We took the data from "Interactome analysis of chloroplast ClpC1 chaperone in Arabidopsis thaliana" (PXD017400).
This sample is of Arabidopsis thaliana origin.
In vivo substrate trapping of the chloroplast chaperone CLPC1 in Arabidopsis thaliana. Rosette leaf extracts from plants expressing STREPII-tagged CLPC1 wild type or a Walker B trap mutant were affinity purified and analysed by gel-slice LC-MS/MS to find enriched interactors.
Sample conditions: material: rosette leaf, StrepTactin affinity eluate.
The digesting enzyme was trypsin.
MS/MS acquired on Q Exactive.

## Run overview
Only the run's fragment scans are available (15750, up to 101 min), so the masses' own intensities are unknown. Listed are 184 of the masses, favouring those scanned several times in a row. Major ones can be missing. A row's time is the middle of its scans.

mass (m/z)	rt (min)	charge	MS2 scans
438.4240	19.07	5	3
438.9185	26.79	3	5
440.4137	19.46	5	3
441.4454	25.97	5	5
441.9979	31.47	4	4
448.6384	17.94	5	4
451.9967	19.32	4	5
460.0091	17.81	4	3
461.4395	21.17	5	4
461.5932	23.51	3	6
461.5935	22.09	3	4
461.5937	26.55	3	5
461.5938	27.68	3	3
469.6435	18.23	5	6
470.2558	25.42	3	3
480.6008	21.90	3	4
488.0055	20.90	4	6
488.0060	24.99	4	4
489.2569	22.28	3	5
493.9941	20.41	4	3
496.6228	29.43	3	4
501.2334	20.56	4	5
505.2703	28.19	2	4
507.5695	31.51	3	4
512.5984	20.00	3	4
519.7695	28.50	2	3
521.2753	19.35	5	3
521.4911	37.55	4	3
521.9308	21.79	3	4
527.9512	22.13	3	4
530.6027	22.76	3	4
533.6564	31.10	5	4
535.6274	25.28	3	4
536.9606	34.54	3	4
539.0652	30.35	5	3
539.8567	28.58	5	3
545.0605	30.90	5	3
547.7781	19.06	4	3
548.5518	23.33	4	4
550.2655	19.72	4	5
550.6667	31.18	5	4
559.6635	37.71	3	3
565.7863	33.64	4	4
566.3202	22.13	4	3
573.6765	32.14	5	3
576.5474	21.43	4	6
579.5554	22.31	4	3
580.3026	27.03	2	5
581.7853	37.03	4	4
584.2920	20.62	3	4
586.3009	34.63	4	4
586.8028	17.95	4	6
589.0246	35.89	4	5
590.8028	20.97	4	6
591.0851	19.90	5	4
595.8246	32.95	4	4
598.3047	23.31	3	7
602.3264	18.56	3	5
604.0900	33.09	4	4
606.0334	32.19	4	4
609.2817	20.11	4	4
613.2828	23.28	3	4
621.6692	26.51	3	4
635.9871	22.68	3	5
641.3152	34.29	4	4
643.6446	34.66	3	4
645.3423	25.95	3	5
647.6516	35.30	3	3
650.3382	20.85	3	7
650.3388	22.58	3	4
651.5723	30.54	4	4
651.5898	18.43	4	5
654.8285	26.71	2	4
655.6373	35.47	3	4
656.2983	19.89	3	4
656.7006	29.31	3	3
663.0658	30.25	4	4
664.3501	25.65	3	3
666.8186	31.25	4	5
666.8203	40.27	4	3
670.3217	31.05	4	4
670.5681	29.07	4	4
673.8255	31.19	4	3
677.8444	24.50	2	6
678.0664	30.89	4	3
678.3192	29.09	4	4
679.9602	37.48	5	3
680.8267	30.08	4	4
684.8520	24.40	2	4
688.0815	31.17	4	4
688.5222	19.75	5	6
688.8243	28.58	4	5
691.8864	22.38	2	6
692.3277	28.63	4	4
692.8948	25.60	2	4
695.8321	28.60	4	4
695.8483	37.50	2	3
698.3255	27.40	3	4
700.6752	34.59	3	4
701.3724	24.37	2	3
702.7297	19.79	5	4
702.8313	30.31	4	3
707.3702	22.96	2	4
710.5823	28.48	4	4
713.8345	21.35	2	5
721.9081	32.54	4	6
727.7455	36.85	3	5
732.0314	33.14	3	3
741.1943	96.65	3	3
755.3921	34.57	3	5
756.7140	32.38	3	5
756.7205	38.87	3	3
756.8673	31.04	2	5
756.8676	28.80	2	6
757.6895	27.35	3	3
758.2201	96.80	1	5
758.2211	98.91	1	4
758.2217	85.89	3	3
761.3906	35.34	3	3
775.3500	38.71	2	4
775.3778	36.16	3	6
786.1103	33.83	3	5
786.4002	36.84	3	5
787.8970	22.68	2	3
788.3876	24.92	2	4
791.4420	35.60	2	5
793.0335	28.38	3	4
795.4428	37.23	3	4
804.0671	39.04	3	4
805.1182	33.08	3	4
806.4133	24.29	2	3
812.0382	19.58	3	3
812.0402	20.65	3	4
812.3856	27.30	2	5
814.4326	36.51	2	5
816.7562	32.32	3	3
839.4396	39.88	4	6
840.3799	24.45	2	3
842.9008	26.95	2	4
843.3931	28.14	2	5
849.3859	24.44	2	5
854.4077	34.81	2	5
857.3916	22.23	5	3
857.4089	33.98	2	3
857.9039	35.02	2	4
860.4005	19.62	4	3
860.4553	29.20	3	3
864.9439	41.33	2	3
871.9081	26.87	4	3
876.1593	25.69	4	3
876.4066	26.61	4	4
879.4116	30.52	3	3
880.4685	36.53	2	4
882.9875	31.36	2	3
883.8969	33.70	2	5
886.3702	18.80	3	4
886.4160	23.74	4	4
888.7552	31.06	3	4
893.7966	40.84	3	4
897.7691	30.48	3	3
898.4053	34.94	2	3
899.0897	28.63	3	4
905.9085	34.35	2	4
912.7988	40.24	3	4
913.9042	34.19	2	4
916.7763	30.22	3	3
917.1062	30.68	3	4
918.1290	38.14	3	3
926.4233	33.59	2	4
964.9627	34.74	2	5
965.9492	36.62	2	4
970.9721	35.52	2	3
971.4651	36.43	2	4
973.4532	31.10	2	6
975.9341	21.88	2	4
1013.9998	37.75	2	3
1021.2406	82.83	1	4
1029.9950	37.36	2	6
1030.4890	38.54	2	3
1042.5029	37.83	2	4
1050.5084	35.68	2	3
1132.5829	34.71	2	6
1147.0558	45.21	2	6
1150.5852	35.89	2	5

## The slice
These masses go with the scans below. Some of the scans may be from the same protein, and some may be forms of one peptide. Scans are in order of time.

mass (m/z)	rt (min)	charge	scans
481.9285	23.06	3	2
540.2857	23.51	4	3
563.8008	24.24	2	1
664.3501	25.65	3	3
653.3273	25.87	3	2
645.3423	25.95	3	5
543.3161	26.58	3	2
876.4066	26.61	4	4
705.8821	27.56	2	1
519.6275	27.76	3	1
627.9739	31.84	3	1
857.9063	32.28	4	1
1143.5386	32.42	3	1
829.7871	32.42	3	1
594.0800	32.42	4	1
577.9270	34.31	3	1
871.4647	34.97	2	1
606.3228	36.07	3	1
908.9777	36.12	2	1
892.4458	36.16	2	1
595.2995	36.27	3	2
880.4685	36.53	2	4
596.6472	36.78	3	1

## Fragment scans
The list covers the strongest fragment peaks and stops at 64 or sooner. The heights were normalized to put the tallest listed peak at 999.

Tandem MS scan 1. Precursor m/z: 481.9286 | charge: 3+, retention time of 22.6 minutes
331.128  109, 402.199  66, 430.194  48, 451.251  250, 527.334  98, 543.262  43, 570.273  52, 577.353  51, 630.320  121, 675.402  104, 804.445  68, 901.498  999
Best candidate: IASGDVPETIEGKK (0.90)
Fragment ions:
331.128  109 = unknown, 402.199  66 = unknown, 430.194  48 = unknown, 451.251  250 = y8^2+, 527.334  98 = unknown, 543.262  43 = unknown, 570.273  52 = PETIE internal, 577.353  51 = unknown, 630.320  121 = y12^2+, 675.402  104 = y6, 804.445  68 = y7, 901.498  999 = y8

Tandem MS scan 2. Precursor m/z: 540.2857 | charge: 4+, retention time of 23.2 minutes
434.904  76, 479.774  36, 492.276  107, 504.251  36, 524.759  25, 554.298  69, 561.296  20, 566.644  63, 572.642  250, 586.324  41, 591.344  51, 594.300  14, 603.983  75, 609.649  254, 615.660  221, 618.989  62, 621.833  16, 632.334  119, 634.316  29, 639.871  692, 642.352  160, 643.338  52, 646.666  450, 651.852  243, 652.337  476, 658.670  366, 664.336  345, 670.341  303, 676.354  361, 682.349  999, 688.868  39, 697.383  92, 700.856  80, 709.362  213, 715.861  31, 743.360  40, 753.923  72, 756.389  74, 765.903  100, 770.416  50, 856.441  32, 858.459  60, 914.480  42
Best candidate: no peptide assigned

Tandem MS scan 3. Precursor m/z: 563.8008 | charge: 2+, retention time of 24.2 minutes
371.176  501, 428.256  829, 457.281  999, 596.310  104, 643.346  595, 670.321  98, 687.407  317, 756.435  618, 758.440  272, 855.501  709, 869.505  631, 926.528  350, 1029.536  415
Best candidate: PC(+57.02)LIGEPGVGK (0.99)
Fragment ions:
371.176  501 = b3, 428.256  829 = unknown, 457.281  999 = y5, 596.310  104 = unknown, 643.346  595 = y7, 670.321  98 = b6, 687.407  317 = unknown, 756.435  618 = y8, 758.440  272 = unknown, 855.501  709 = unknown, 869.505  631 = y9, 926.528  350 = unknown, 1029.536  415 = y10

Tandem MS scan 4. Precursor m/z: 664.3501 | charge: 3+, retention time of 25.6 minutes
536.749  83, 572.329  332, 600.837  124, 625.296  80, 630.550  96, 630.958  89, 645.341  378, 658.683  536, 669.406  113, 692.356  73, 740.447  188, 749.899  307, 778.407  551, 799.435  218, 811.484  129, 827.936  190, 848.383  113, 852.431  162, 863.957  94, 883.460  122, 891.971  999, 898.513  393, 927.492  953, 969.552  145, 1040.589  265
Best candidate: HAQVPEEARELEK(+57.02)ELR (0.10); alternatively HAQVPE(+57.02)EARELEKELR (0.10); alternatively HAQVPEE(+57.02)ARELEKELR (0.10)
Localization is not certain.
Fragment ions (top candidate):
536.749  83 = unknown, 572.329  332 = unknown, 600.837  124 = y9^2+, 625.296  80 = unknown, 630.550  96 = unknown, 630.958  89 = unknown, 645.341  378 = unknown, 658.683  536 = unknown, 669.406  113 = unknown, 692.356  73 = unknown, 740.447  188 = unknown, 749.899  307 = unknown, 778.407  551 = y12^2+, 799.435  218 = unknown, 811.484  129 = unknown, 827.936  190 = y13^2+, 848.383  113 = unknown, 852.431  162 = b14^2+, 863.957  94 = unknown, 883.460  122 = y14-NH3^2+, 891.971  999 = y14^2+, 898.513  393 = unknown, 927.492  953 = y15^2+, 969.552  145 = unknown, 1040.589  265 = unknown

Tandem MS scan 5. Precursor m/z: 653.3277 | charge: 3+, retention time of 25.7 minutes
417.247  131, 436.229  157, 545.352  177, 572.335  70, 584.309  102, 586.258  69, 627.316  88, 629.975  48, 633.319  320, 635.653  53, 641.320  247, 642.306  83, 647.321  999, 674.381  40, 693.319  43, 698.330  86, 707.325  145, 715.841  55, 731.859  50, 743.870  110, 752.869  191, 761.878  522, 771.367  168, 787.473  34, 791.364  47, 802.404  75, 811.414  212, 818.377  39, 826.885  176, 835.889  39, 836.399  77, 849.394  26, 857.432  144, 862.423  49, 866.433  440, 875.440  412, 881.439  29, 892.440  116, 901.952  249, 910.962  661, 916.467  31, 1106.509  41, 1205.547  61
Best candidate: HAQVPEEARELEKELR and an aluminium ion in place of three protons (+23.958 Da), position not fixed by the fragments (0.90)
Fragment ions:
417.247  131 = y3, 436.229  157 = b4, 545.352  177 = unknown, 572.335  70 = unknown, 584.309  102 = y9^2+, 586.258  69 = b10^2+, 627.316  88 = unknown, 629.975  48 = unknown, 633.319  320 = unknown, 635.653  53 = unknown, 641.320  247 = unknown, 642.306  83 = unknown, 647.321  999 = prec-H2O^3+, 674.381  40 = y5, 693.319  43 = unknown, 698.330  86 = unknown, 707.325  145 = b12^2+, 715.841  55 = unknown, 731.859  50 = unknown, 743.870  110 = unknown, 752.869  191 = y12-H2O^2+, 761.878  522 = y12^2+, 771.367  168 = b13^2+, 787.473  34 = y6, 791.364  47 = b7, 802.404  75 = y13-H2O^2+, 811.414  212 = y13^2+, 818.377  39 = unknown, 826.885  176 = b14-H2O^2+, 835.889  39 = b14^2+, 836.399  77 = unknown, 849.394  26 = unknown, 857.432  144 = unknown, 862.423  49 = unknown, 866.433  440 = y14-H2O^2+, 875.440  412 = y14^2+, 881.439  29 = unknown, 892.440  116 = b15^2+, 901.952  249 = y15-H2O^2+, 910.962  661 = y15^2+, 916.467  31 = unknown, 1106.509  41 = unknown, 1205.547  61 = unknown

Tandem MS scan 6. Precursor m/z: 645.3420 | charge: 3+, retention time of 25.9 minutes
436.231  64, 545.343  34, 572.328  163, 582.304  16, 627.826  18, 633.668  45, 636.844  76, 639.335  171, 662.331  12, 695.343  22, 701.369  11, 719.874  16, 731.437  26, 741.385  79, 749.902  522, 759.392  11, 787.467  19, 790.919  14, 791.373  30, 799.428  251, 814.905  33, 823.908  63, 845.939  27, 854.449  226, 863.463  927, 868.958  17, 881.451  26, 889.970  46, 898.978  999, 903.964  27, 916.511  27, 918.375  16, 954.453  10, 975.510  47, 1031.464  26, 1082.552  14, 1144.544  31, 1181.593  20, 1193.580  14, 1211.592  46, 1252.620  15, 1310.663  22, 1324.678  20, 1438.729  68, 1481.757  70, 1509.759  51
Relative to scan 5, the neutral mass is about 23.96 Da lighter. The peaks in common include that scan's b4, b7 and y6. Moved by the same mass, divided by the ion's charge: that scan's b12^2+ to 695.343, b13^2+ to 759.392, b14^2+ to 823.908, y9^2+ to 572.328, y12^2+ to 749.902.
Best candidate: HAQVPEEARELEKELR (0.99)
Fragment ions:
436.231  64 = b4, 545.343  34 = y4, 572.328  163 = y9^2+, 582.304  16 = unknown, 627.826  18 = unknown, 633.668  45 = unknown, 636.844  76 = y10^2+, 639.335  171 = prec-H2O^3+, 662.331  12 = b6, 695.343  22 = b12^2+, 701.369  11 = y11^2+, 719.874  16 = unknown, 731.437  26 = unknown, 741.385  79 = y12-NH3^2+, 749.902  522 = y12^2+, 759.392  11 = b13^2+, 787.467  19 = y6, 790.919  14 = y13-NH3^2+, 791.373  30 = b7, 799.428  251 = y13^2+, 814.905  33 = b14-H2O^2+, 823.908  63 = b14^2+, 845.939  27 = unknown, 854.449  226 = y14-H2O^2+, 863.463  927 = y14^2+, 868.958  17 = unknown, 881.451  26 = unknown, 889.970  46 = y15-H2O^2+, 898.978  999 = y15^2+, 903.964  27 = unknown, 916.511  27 = y7, 918.375  16 = unknown, 954.453  10 = unknown, 975.510  47 = unknown, 1031.464  26 = unknown, 1082.552  14 = unknown, 1144.544  31 = unknown, 1181.593  20 = unknown, 1193.580  14 = unknown, 1211.592  46 = unknown, 1252.620  15 = unknown, 1310.663  22 = unknown, 1324.678  20 = unknown, 1438.729  68 = unknown, 1481.757  70 = y12-NH3, 1509.759  51 = unknown

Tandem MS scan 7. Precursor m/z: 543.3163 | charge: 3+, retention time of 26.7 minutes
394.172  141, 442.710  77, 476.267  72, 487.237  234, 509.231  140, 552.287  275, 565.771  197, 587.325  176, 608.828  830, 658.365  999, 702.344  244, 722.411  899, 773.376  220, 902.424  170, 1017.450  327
Best candidate: AIKVIMLAQEEARR (0.90)
Fragment ions:
394.172  141 = unknown, 442.710  77 = unknown, 476.267  72 = unknown, 487.237  234 = unknown, 509.231  140 = unknown, 552.287  275 = y9^2+, 565.771  197 = unknown, 587.325  176 = unknown, 608.828  830 = y10^2+, 658.365  999 = y11^2+, 702.344  244 = unknown, 722.411  899 = y12^2+, 773.376  220 = unknown, 902.424  170 = unknown, 1017.450  327 = unknown

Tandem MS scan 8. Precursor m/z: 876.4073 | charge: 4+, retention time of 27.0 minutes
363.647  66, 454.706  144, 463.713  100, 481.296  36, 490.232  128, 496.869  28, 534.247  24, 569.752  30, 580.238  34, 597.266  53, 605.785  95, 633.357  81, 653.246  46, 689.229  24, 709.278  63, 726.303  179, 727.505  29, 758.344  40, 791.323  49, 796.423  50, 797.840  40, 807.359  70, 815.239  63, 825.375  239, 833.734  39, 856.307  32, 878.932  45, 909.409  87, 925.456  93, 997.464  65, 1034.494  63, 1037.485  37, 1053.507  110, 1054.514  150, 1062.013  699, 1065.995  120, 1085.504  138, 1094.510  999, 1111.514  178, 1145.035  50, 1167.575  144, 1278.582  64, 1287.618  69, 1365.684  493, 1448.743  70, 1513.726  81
Best candidate: MVGENNEVTANVGGGSSSNK(+58.01)M(+15.99)PTLEEYGTNLTK (0.35)
Fragment ions:
363.647  66 = unknown, 454.706  144 = unknown, 463.713  100 = unknown, 481.296  36 = unknown, 490.232  128 = unknown, 496.869  28 = unknown, 534.247  24 = unknown, 569.752  30 = unknown, 580.238  34 = unknown, 597.266  53 = unknown, 605.785  95 = unknown, 633.357  81 = y6, 653.246  46 = unknown, 689.229  24 = unknown, 709.278  63 = unknown, 726.303  179 = unknown, 727.505  29 = unknown, 758.344  40 = unknown, 791.323  49 = unknown, 796.423  50 = y7, 797.840  40 = unknown, 807.359  70 = unknown, 815.239  63 = unknown, 825.375  239 = unknown, 833.734  39 = unknown, 856.307  32 = unknown, 878.932  45 = unknown, 909.409  87 = unknown, 925.456  93 = y8, 997.464  65 = unknown, 1034.494  63 = unknown, 1037.485  37 = y18^2+, 1053.507  110 = unknown, 1054.514  150 = y9, 1062.013  699 = unknown, 1065.995  120 = y19^2+, 1085.504  138 = y20-H2O^2+, 1094.510  999 = y20^2+, 1111.514  178 = unknown, 1145.035  50 = unknown, 1167.575  144 = y10, 1278.582  64 = unknown, 1287.618  69 = unknown, 1365.684  493 = y12, 1448.743  70 = unknown, 1513.726  81 = unknown

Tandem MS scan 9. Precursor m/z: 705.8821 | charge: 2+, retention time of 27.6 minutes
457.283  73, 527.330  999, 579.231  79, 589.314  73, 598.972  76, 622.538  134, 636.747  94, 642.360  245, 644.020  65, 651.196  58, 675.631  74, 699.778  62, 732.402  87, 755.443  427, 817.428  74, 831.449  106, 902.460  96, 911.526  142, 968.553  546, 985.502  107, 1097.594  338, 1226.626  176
Best candidate: LAEEGK(+27.99)LDPVVGR (0.90)
Fragment ions:
457.283  73 = unknown, 527.330  999 = y5, 579.231  79 = unknown, 589.314  73 = unknown, 598.972  76 = unknown, 622.538  134 = unknown, 636.747  94 = unknown, 642.360  245 = y6, 644.020  65 = unknown, 651.196  58 = unknown, 675.631  74 = unknown, 699.778  62 = unknown, 732.402  87 = unknown, 755.443  427 = y7, 817.428  74 = unknown, 831.449  106 = unknown, 902.460  96 = unknown, 911.526  142 = y8, 968.553  546 = y9, 985.502  107 = unknown, 1097.594  338 = y10, 1226.626  176 = y11

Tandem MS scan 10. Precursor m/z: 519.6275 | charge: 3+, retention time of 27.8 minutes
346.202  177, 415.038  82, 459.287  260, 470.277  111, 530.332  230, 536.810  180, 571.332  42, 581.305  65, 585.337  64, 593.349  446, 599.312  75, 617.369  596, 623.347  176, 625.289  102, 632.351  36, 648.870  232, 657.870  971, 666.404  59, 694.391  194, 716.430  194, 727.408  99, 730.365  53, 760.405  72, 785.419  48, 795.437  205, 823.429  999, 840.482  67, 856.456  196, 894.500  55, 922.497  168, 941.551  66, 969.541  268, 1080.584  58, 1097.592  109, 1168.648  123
Best candidate: EIELRAEVSAIQAK (0.99)
Fragment ions:
346.202  177 = y3, 415.038  82 = unknown, 459.287  260 = y4, 470.277  111 = unknown, 530.332  230 = y5, 536.810  180 = y10^2+, 571.332  42 = unknown, 581.305  65 = unknown, 585.337  64 = unknown, 593.349  446 = y11^2+, 599.312  75 = unknown, 617.369  596 = y6, 623.347  176 = b5-H2O, 625.289  102 = unknown, 632.351  36 = unknown, 648.870  232 = y12-H2O^2+, 657.870  971 = y12^2+, 666.404  59 = unknown, 694.391  194 = b6-H2O, 716.430  194 = y7, 727.408  99 = unknown, 730.365  53 = unknown, 760.405  72 = unknown, 785.419  48 = unknown, 795.437  205 = unknown, 823.429  999 = b7-H2O, 840.482  67 = unknown, 856.456  196 = unknown, 894.500  55 = unknown, 922.497  168 = b8-H2O, 941.551  66 = unknown, 969.541  268 = unknown, 1080.584  58 = b10-H2O, 1097.592  109 = unknown, 1168.648  123 = y11-NH3

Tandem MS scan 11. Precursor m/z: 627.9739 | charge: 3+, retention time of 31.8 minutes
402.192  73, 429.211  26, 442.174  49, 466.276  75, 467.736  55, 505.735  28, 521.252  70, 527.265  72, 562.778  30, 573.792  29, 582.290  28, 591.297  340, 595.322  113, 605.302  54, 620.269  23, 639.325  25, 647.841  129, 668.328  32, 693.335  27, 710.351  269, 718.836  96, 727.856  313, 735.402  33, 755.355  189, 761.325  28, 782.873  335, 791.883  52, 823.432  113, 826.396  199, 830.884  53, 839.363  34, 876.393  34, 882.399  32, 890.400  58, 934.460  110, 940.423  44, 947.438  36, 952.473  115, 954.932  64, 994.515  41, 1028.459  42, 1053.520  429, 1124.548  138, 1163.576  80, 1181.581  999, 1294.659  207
Best candidate: GELQC(+57.02)IGATT(+27.99)LDEYRK (0.45); alternatively GELQC(+57.02)IGATT(+27.99)IDEYRK (0.45)
Leucine and isoleucine cannot be told apart here.
Fragment ions (top candidate):
402.192  73 = unknown, 429.211  26 = unknown, 442.174  49 = unknown, 466.276  75 = y3, 467.736  55 = y7-H2O^2+, 505.735  28 = unknown, 521.252  70 = unknown, 527.265  72 = y8^2+, 562.778  30 = y9^2+, 573.792  29 = unknown, 582.290  28 = y10-H2O^2+, 591.297  340 = y10^2+, 595.322  113 = y4, 605.302  54 = unknown, 620.269  23 = unknown, 639.325  25 = y11-NH3^2+, 647.841  129 = y11^2+, 668.328  32 = unknown, 693.335  27 = unknown, 710.351  269 = y5, 718.836  96 = y12-H2O^2+, 727.856  313 = y12^2+, 735.402  33 = unknown, 755.355  189 = unknown, 761.325  28 = unknown, 782.873  335 = y13-H2O^2+, 791.883  52 = y13^2+, 823.432  113 = y6, 826.396  199 = unknown, 830.884  53 = unknown, 839.363  34 = unknown, 876.393  34 = unknown, 882.399  32 = unknown, 890.400  58 = unknown, 934.460  110 = y7-H2O, 940.423  44 = unknown, 947.438  36 = unknown, 952.473  115 = y7, 954.932  64 = unknown, 994.515  41 = unknown, 1028.459  42 = unknown, 1053.520  429 = y8, 1124.548  138 = y9, 1163.576  80 = y10-H2O, 1181.581  999 = y10, 1294.659  207 = y11

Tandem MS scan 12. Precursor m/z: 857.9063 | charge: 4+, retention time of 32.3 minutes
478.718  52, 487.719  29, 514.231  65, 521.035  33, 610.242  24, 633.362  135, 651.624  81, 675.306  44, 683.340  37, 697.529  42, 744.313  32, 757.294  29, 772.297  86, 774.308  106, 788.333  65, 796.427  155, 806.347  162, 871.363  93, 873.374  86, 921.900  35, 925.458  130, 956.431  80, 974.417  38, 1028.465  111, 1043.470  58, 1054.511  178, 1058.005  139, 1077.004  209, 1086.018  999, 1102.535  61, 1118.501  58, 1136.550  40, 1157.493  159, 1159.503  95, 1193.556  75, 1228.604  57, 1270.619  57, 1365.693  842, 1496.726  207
Best candidate: MVGENNEVTANVGGGSSSNKMPTLEEYGTNLTK (0.90)
Fragment ions:
478.718  52 = unknown, 487.719  29 = unknown, 514.231  65 = unknown, 521.035  33 = unknown, 610.242  24 = unknown, 633.362  135 = y6, 651.624  81 = unknown, 675.306  44 = unknown, 683.340  37 = y12^2+, 697.529  42 = unknown, 744.313  32 = unknown, 757.294  29 = b7-NH3, 772.297  86 = unknown, 774.308  106 = b7, 788.333  65 = unknown, 796.427  155 = y7, 806.347  162 = unknown, 871.363  93 = unknown, 873.374  86 = b8, 921.900  35 = unknown, 925.458  130 = y8, 956.431  80 = b9-H2O, 974.417  38 = b9, 1028.465  111 = unknown, 1043.470  58 = unknown, 1054.511  178 = y9, 1058.005  139 = unknown, 1077.004  209 = y21-H2O^2+, 1086.018  999 = y21^2+, 1102.535  61 = unknown, 1118.501  58 = unknown, 1136.550  40 = unknown, 1157.493  159 = unknown, 1159.503  95 = b11, 1193.556  75 = unknown, 1228.604  57 = unknown, 1270.619  57 = unknown, 1365.693  842 = y12, 1496.726  207 = y13

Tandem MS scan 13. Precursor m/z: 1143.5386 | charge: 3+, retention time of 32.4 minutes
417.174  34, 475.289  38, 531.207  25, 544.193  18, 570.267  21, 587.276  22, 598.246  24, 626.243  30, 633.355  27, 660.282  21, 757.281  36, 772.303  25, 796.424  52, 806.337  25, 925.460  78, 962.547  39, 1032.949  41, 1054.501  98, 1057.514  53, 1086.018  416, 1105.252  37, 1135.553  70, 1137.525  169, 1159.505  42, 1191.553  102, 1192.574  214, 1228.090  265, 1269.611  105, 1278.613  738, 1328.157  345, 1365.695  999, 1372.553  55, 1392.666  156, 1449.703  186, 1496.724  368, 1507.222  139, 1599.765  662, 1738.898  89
Same neutral mass as scan 12, at another charge and at about the same time. Shared peaks include that scan's b11, y6, y7, y8, y9, y12, y13 and y21^2+.
Best candidate: MVGENNEVTANVGGGSSSNKMPTLEEYGTNLTK (0.99)
Fragment ions:
417.174  34 = b4, 475.289  38 = y4, 531.207  25 = unknown, 544.193  18 = unknown, 570.267  21 = unknown, 587.276  22 = unknown, 598.246  24 = unknown, 626.243  30 = unknown, 633.355  27 = y6, 660.282  21 = unknown, 757.281  36 = b7-NH3, 772.303  25 = unknown, 796.424  52 = y7, 806.337  25 = unknown, 925.460  78 = y8, 962.547  39 = unknown, 1032.949  41 = unknown, 1054.501  98 = y9, 1057.514  53 = y20^2+, 1086.018  416 = y21^2+, 1105.252  37 = unknown, 1135.553  70 = y22^2+, 1137.525  169 = prec-H2O^3+, 1159.505  42 = b11, 1191.553  102 = unknown, 1192.574  214 = y23^2+, 1228.090  265 = y24^2+, 1269.611  105 = y25-H2O^2+, 1278.613  738 = y25^2+, 1328.157  345 = y26^2+, 1365.695  999 = y12, 1372.553  55 = unknown, 1392.666  156 = y27^2+, 1449.703  186 = y28^2+, 1496.724  368 = y13, 1507.222  139 = unknown, 1599.765  662 = y31^2+, 1738.898  89 = y15

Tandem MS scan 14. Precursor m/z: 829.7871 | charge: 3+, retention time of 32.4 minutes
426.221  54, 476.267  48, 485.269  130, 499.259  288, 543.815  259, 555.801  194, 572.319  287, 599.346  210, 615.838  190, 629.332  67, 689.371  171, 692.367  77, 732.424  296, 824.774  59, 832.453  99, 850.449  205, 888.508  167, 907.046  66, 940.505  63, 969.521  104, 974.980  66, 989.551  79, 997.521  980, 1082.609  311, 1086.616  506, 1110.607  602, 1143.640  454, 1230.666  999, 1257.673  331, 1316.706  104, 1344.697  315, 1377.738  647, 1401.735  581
Best candidate: NPNRPIASFIFSGPTGVGKSELAK (0.90)
Fragment ions:
426.221  54 = unknown, 476.267  48 = unknown, 485.269  130 = unknown, 499.259  288 = b9^2+, 543.815  259 = y11^2+, 555.801  194 = b10^2+, 572.319  287 = y12^2+, 599.346  210 = unknown, 615.838  190 = y13^2+, 629.332  67 = b11^2+, 689.371  171 = y14^2+, 692.367  77 = b13-H2O^2+, 732.424  296 = y7, 824.774  59 = unknown, 832.453  99 = b8-H2O, 850.449  205 = b8, 888.508  167 = y9, 907.046  66 = unknown, 940.505  63 = unknown, 969.521  104 = a9, 974.980  66 = unknown, 989.551  79 = y10, 997.521  980 = b9, 1082.609  311 = a10, 1086.616  506 = y11, 1110.607  602 = b10, 1143.640  454 = y12, 1230.666  999 = y13, 1257.673  331 = b11, 1316.706  104 = a12, 1344.697  315 = b12, 1377.738  647 = y14, 1401.735  581 = b13

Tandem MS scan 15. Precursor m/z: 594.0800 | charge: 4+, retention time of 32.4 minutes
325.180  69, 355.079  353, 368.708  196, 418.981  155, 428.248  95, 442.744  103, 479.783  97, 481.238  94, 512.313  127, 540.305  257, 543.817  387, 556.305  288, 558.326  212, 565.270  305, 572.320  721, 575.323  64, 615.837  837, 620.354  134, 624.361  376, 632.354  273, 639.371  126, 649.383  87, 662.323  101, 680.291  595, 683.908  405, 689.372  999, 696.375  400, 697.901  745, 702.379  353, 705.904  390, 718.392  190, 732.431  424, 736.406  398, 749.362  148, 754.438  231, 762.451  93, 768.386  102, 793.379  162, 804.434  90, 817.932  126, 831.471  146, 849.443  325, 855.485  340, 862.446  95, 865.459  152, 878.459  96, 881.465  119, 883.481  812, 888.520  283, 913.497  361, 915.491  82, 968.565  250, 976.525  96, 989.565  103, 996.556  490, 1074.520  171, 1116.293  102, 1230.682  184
Compared with scan 14, the neutral mass is about 114.05 Da lighter. Shared peaks include that scan's y7, y9, y10, y11^2+ and y14^2+. Moved by the same mass, divided by the ion's charge: that scan's b8 to 736.406 (b7 here), b9 to 883.481 (b8 here), b10 to 996.556 (b9 here), b11^2+ to 572.320 (b10^2+ here).
Best candidate: PNRPIASFIFSGPTGVGKSELAK (0.90)
Fragment ions:
325.180  69 = unknown, 355.079  353 = unknown, 368.708  196 = b7^2+, 418.981  155 = unknown, 428.248  95 = unknown, 442.744  103 = unknown, 479.783  97 = unknown, 481.238  94 = unknown, 512.313  127 = unknown, 540.305  257 = unknown, 543.817  387 = y11^2+, 556.305  288 = unknown, 558.326  212 = unknown, 565.270  305 = unknown, 572.320  721 = b10^2+, 575.323  64 = unknown, 615.837  837 = b11^2+, 620.354  134 = unknown, 624.361  376 = unknown, 632.354  273 = b6-NH3, 639.371  126 = unknown, 649.383  87 = b6, 662.323  101 = unknown, 680.291  595 = unknown, 683.908  405 = unknown, 689.372  999 = y14^2+, 696.375  400 = unknown, 697.901  745 = unknown, 702.379  353 = unknown, 705.904  390 = unknown, 718.392  190 = b7-H2O, 732.431  424 = y7, 736.406  398 = b7, 749.362  148 = unknown, 754.438  231 = unknown, 762.451  93 = unknown, 768.386  102 = unknown, 793.379  162 = unknown, 804.434  90 = unknown, 817.932  126 = unknown, 831.471  146 = unknown, 849.443  325 = unknown, 855.485  340 = a8, 862.446  95 = unknown, 865.459  152 = b8-H2O, 878.459  96 = unknown, 881.465  119 = unknown, 883.481  812 = b8, 888.520  283 = y9, 913.497  361 = unknown, 915.491  82 = unknown, 968.565  250 = a9, 976.525  96 = unknown, 989.565  103 = y10, 996.556  490 = b9, 1074.520  171 = unknown, 1116.293  102 = unknown, 1230.682  184 = b11

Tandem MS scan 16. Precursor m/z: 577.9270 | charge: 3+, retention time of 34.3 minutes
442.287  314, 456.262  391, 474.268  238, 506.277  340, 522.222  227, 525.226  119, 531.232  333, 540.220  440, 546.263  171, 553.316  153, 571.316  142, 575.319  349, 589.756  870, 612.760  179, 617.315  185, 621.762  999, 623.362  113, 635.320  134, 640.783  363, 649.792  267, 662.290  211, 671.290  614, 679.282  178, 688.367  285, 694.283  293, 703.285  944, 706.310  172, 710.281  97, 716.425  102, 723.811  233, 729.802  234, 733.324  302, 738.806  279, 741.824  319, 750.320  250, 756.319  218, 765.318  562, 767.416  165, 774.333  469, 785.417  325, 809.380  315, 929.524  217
Best candidate: ALAAYYFGSEEAM(+15.99)IR with an aluminium ion in place of three protons (+23.958 Da) (unlocalised) (0.90)
Fragment ions:
442.287  314 = unknown, 456.262  391 = unknown, 474.268  238 = unknown, 506.277  340 = y4, 522.222  227 = unknown, 525.226  119 = unknown, 531.232  333 = unknown, 540.220  440 = y9^2+, 546.263  171 = unknown, 553.316  153 = unknown, 571.316  142 = unknown, 575.319  349 = unknown, 589.756  870 = y10-CH4SO^2+, 612.760  179 = y10-H2O^2+, 617.315  185 = y5-H2O, 621.762  999 = y10^2+, 623.362  113 = unknown, 635.320  134 = y5, 640.783  363 = unknown, 649.792  267 = unknown, 662.290  211 = unknown, 671.290  614 = y11-CH4SO^2+, 679.282  178 = unknown, 688.367  285 = unknown, 694.283  293 = y11-H2O^2+, 703.285  944 = y11^2+, 706.310  172 = unknown, 710.281  97 = unknown, 716.425  102 = unknown, 723.811  233 = unknown, 729.802  234 = y12-H2O^2+, 733.324  302 = unknown, 738.806  279 = y12^2+, 741.824  319 = unknown, 750.320  250 = unknown, 756.319  218 = unknown, 765.318  562 = y13-H2O^2+, 767.416  165 = unknown, 774.333  469 = y13^2+, 785.417  325 = unknown, 809.380  315 = unknown, 929.524  217 = unknown

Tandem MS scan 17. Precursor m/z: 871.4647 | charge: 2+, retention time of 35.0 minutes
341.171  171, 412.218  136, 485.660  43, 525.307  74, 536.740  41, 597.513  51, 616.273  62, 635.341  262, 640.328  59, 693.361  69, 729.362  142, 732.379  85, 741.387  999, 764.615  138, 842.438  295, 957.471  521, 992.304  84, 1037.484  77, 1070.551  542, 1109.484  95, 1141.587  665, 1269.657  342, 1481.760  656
Best candidate: FLPDKAIDLID(-18.01)EAGSR (0.45); alternatively FLPDKAIDLIDE(-18.01)AGSR (0.25); alternatively FLPDKAIDLIDEAGS(-18.01)R (0.10)
Localization is not certain.
Fragment ions (top candidate):
341.171  171 = unknown, 412.218  136 = PDKA internal, 485.660  43 = unknown, 525.307  74 = PDKAI internal, 536.740  41 = unknown, 597.513  51 = unknown, 616.273  62 = y6, 635.341  262 = y12^2+, 640.328  59 = PDKAID internal, 693.361  69 = unknown, 729.362  142 = y7, 732.379  85 = b14-NH3^2+, 741.387  999 = y14^2+, 764.615  138 = unknown, 842.438  295 = y8, 957.471  521 = y9, 992.304  84 = unknown, 1037.484  77 = unknown, 1070.551  542 = y10, 1109.484  95 = unknown, 1141.587  665 = y11, 1269.657  342 = y12, 1481.760  656 = y14

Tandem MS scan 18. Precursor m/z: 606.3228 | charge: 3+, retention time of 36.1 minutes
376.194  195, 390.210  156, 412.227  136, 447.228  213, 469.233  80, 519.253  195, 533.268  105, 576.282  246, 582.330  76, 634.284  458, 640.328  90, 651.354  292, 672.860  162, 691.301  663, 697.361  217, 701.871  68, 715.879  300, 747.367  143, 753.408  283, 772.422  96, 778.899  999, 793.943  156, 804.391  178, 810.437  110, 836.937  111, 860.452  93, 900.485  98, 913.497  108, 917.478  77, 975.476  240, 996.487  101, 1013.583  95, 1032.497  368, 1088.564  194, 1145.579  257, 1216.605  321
Best candidate: FLPDKAIDLID(+57.02)EAGSR (0.45); alternatively FLPDKAIDLIDE(+57.02)AGSR (0.15)
Localization is not certain.
Fragment ions (top candidate):
376.194  195 = unknown, 390.210  156 = y4, 412.227  136 = unknown, 447.228  213 = unknown, 469.233  80 = unknown, 519.253  195 = y5, 533.268  105 = unknown, 576.282  246 = unknown, 582.330  76 = unknown, 634.284  458 = unknown, 640.328  90 = PDKAID internal, 651.354  292 = unknown, 672.860  162 = y12^2+, 691.301  663 = y6, 697.361  217 = unknown, 701.871  68 = unknown, 715.879  300 = unknown, 747.367  143 = unknown, 753.408  283 = unknown, 772.422  96 = unknown, 778.899  999 = y14^2+, 793.943  156 = unknown, 804.391  178 = y7, 810.437  110 = unknown, 836.937  111 = unknown, 860.452  93 = unknown, 900.485  98 = b8, 913.497  108 = unknown, 917.478  77 = y8, 975.476  240 = unknown, 996.487  101 = unknown, 1013.583  95 = unknown, 1032.497  368 = y9, 1088.564  194 = unknown, 1145.579  257 = y10, 1216.605  321 = y11

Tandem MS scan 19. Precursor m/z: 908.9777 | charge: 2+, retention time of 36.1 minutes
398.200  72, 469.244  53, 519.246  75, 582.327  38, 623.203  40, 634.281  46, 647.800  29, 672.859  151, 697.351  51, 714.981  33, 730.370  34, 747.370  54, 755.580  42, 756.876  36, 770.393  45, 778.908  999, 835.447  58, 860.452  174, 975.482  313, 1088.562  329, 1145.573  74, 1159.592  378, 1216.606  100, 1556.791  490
Best candidate: FLPDK(+57.02)AIDLIDEAGSR (0.75)
Fragment ions:
398.200  72 = unknown, 469.244  53 = PDK(+57.02)A internal, 519.246  75 = y5, 582.327  38 = PDK(+57.02)AI internal, 623.203  40 = unknown, 634.281  46 = y6, 647.800  29 = unknown, 672.859  151 = y12^2+, 697.351  51 = PDK(+57.02)AID internal, 714.981  33 = unknown, 730.370  34 = y13^2+, 747.370  54 = y7, 755.580  42 = unknown, 756.876  36 = unknown, 770.393  45 = y14-NH3^2+, 778.908  999 = y14^2+, 835.447  58 = y15^2+, 860.452  174 = y8, 975.482  313 = y9, 1088.562  329 = y10, 1145.573  74 = unknown, 1159.592  378 = y11, 1216.606  100 = unknown, 1556.791  490 = y14

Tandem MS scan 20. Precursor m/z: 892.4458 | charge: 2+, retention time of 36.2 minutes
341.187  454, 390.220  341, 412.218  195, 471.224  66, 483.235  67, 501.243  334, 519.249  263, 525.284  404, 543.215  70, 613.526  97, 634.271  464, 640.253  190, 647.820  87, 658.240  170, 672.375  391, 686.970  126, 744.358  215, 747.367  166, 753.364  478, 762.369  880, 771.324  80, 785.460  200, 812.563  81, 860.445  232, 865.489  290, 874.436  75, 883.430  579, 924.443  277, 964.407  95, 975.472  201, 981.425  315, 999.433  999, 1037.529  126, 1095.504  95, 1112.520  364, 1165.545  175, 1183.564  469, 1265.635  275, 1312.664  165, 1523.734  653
Best candidate: FLPDKAIDLIDEAGSR with an aluminium ion in place of three protons (+23.958 Da); the site is not settled (0.90)
Fragment ions:
341.187  454 = unknown, 390.220  341 = unknown, 412.218  195 = PDKA internal, 471.224  66 = unknown, 483.235  67 = unknown, 501.243  334 = y5-H2O, 519.249  263 = y5, 525.284  404 = unknown, 543.215  70 = unknown, 613.526  97 = unknown, 634.271  464 = unknown, 640.253  190 = unknown, 647.820  87 = y12-NH3^2+, 658.240  170 = unknown, 672.375  391 = b6, 686.970  126 = unknown, 744.358  215 = unknown, 747.367  166 = y7, 753.364  478 = b14-NH3^2+, 762.369  880 = y14^2+, 771.324  80 = unknown, 785.460  200 = b7, 812.563  81 = unknown, 860.445  232 = y8, 865.489  290 = unknown, 874.436  75 = unknown, 883.430  579 = unknown, 924.443  277 = b8, 964.407  95 = unknown, 975.472  201 = unknown, 981.425  315 = y9-H2O, 999.433  999 = y9, 1037.529  126 = b9, 1095.504  95 = y10-NH3, 1112.520  364 = y10, 1165.545  175 = y11-H2O, 1183.564  469 = y11, 1265.635  275 = b11, 1312.664  165 = unknown, 1523.734  653 = y14

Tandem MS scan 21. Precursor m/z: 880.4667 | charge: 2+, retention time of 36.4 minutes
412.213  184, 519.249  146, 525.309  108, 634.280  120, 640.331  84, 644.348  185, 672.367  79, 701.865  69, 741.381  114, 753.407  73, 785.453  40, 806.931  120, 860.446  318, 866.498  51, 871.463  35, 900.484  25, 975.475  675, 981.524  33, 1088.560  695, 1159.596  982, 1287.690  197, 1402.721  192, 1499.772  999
Relative to scan 20, this peptide measures about 23.96 Da lighter. Shared peaks include that scan's b6, b7, y5 and y8. Moved by the same mass: scan 20's b8 to 900.484, y9 to 975.475, y10 to 1088.560, y11 to 1159.596, y14 to 1499.772.
Best candidate: FLPDKAIDLIDEAGSR (0.99)
Fragment ions:
412.213  184 = unknown, 519.249  146 = y5, 525.309  108 = unknown, 634.280  120 = y6, 640.331  84 = PDKAID internal, 644.348  185 = y12^2+, 672.367  79 = b6, 701.865  69 = y13^2+, 741.381  114 = b14-NH3^2+, 753.407  73 = unknown, 785.453  40 = b7, 806.931  120 = y15^2+, 860.446  318 = y8, 866.498  51 = unknown, 871.463  35 = prec-H2O^2+, 900.484  25 = b8, 975.475  675 = y9, 981.524  33 = unknown, 1088.560  695 = y10, 1159.596  982 = y11, 1287.690  197 = y12, 1402.721  192 = y13, 1499.772  999 = y14

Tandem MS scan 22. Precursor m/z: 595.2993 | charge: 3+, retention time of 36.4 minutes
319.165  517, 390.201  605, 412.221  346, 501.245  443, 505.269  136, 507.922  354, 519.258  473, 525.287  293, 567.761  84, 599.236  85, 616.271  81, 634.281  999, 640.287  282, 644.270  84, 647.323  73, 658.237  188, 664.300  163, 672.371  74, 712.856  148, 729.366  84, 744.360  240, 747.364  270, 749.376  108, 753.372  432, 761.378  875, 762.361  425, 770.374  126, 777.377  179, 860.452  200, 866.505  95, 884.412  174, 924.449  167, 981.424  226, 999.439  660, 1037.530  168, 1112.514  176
Best candidate: FLPDKAIDLIDEAGSR plus an aluminium ion in place of three protons (+23.958 Da), site not determined (0.40)
Fragment ions:
319.165  517 = unknown, 390.201  605 = unknown, 412.221  346 = PDKA internal, 501.245  443 = y5-H2O, 505.269  136 = unknown, 507.922  354 = unknown, 519.258  473 = y5, 525.287  293 = unknown, 567.761  84 = unknown, 599.236  85 = unknown, 616.271  81 = y6-H2O, 634.281  999 = y6, 640.287  282 = unknown, 644.270  84 = unknown, 647.323  73 = y12-H2O^2+, 658.237  188 = unknown, 664.300  163 = unknown, 672.371  74 = b6, 712.856  148 = unknown, 729.366  84 = y7-H2O, 744.360  240 = unknown, 747.364  270 = y7, 749.376  108 = unknown, 753.372  432 = b14-NH3^2+, 761.378  875 = unknown, 762.361  425 = y14^2+, 770.374  126 = unknown, 777.377  179 = unknown, 860.452  200 = y8, 866.505  95 = unknown, 884.412  174 = unknown, 924.449  167 = b8, 981.424  226 = y9-H2O, 999.439  660 = y9, 1037.530  168 = b9, 1112.514  176 = y10

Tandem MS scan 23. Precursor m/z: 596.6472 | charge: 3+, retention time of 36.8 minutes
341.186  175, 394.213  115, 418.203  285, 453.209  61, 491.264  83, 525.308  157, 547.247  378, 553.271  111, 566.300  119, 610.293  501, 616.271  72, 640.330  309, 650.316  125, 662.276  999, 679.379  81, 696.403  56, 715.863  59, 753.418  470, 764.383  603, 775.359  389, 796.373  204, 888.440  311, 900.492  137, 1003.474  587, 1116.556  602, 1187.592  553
Compared with scan 21, this peptide measures about 28.00 Da heavier. Shared peaks include scan 21's b8. Moved by the same mass: that scan's y5 to 547.247, y6 to 662.276, y8 to 888.440, y9 to 1003.474, y10 to 1116.556.
Best candidate: FLPDKAIDLIDEAGS(+27.99)R (0.85)
Fragment ions:
341.186  175 = unknown, 394.213  115 = unknown, 418.203  285 = y4, 453.209  61 = unknown, 491.264  83 = unknown, 525.308  157 = PDKAI internal, 547.247  378 = y5, 553.271  111 = unknown, 566.300  119 = unknown, 610.293  501 = unknown, 616.271  72 = unknown, 640.330  309 = PDKAID internal, 650.316  125 = unknown, 662.276  999 = y6, 679.379  81 = unknown, 696.403  56 = unknown, 715.863  59 = y13^2+, 753.418  470 = unknown, 764.383  603 = y14^2+, 775.359  389 = y7, 796.373  204 = unknown, 888.440  311 = y8, 900.492  137 = b8, 1003.474  587 = y9, 1116.556  602 = y10, 1187.592  553 = y11

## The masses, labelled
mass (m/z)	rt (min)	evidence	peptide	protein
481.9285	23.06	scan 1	IASGDVPETIEGKK	CLPC1
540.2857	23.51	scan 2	unlabelled	-
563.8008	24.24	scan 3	PC(+57.02)LIGEPGVGK	CLPC1 (or a close relative)
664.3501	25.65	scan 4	HAQVPEEARELEK(+57.02)ELR (only a guess)	CLPC1, if the peptide is right
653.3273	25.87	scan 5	HAQVPEEARELEKELR, carrying an aluminium ion in place of three protons (+23.958 Da) at an undetermined site	CLPC1
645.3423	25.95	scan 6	HAQVPEEARELEKELR	CLPC1
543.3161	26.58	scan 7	AIKVIMLAQEEARR	CLPC1
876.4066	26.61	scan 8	MVGENNEVTANVGGGSSSNK(+58.01)M(+15.99)PTLEEYGTNLTK (only a guess)	CLPC1, if the peptide is right
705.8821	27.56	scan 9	LAEEGK(+27.99)LDPVVGR	CLPC1 (or a close relative)
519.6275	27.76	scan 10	EIELRAEVSAIQAK	CLPC1
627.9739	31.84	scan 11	GELQC(+57.02)IGATT(+27.99)LDEYRK (I or L uncertain)	CLPC1 (or a close relative)
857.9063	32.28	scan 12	MVGENNEVTANVGGGSSSNKMPTLEEYGTNLTK	CLPC1
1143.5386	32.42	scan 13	MVGENNEVTANVGGGSSSNKMPTLEEYGTNLTK	CLPC1
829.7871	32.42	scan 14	NPNRPIASFIFSGPTGVGKSELAK	CLPC1 (or a close relative)
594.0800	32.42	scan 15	PNRPIASFIFSGPTGVGKSELAK	CLPC1 (or a close relative)
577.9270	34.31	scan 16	ALAAYYFGSEEAM(+15.99)IR, carrying an aluminium ion in place of three protons (+23.958 Da) at an undetermined site	CLPC1 (or a close relative)
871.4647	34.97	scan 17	FLPDKAIDLID(-18.01)EAGSR (site uncertain)	CLPC1 (or a close relative)
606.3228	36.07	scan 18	FLPDKAIDLID(+57.02)EAGSR (only a guess)	CLPC1 (or a close relative), if the peptide is right
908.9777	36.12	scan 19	FLPDK(+57.02)AIDLIDEAGSR (uncertain)	CLPC1 (or a close relative), if the peptide is right
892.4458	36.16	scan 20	FLPDKAIDLIDEAGSR with an aluminium ion in place of three protons (+23.958 Da); the site is not settled	CLPC1 (or a close relative)
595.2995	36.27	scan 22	FLPDKAIDLIDEAGSR, carrying an aluminium ion in place of three protons (+23.958 Da) at an undetermined site (only a guess)	CLPC1 (or a close relative), if the peptide is right
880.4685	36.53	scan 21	FLPDKAIDLIDEAGSR	CLPC1 (or a close relative)
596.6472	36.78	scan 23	FLPDKAIDLIDEAGS(+27.99)R	CLPC1 (or a close relative)

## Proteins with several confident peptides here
- Scans 1, 3, 5, 6, 7, 9, 10, 11, 12, 13, 14, 15, 16, 17, 20, 21 and 23: 12 peptides of Chaperone protein ClpC1, chloroplastic (CLPC1, Q9FI56). These scans cover residues 102-115, 234-279, 298-308, 319-332, 401-416, 480-495, 500-515, 540-553 and 633-671 of its 929 residues. 7 of the peptides could also come from a close relative. Scans 4, 8, 18, 19 and 22 may belong here too.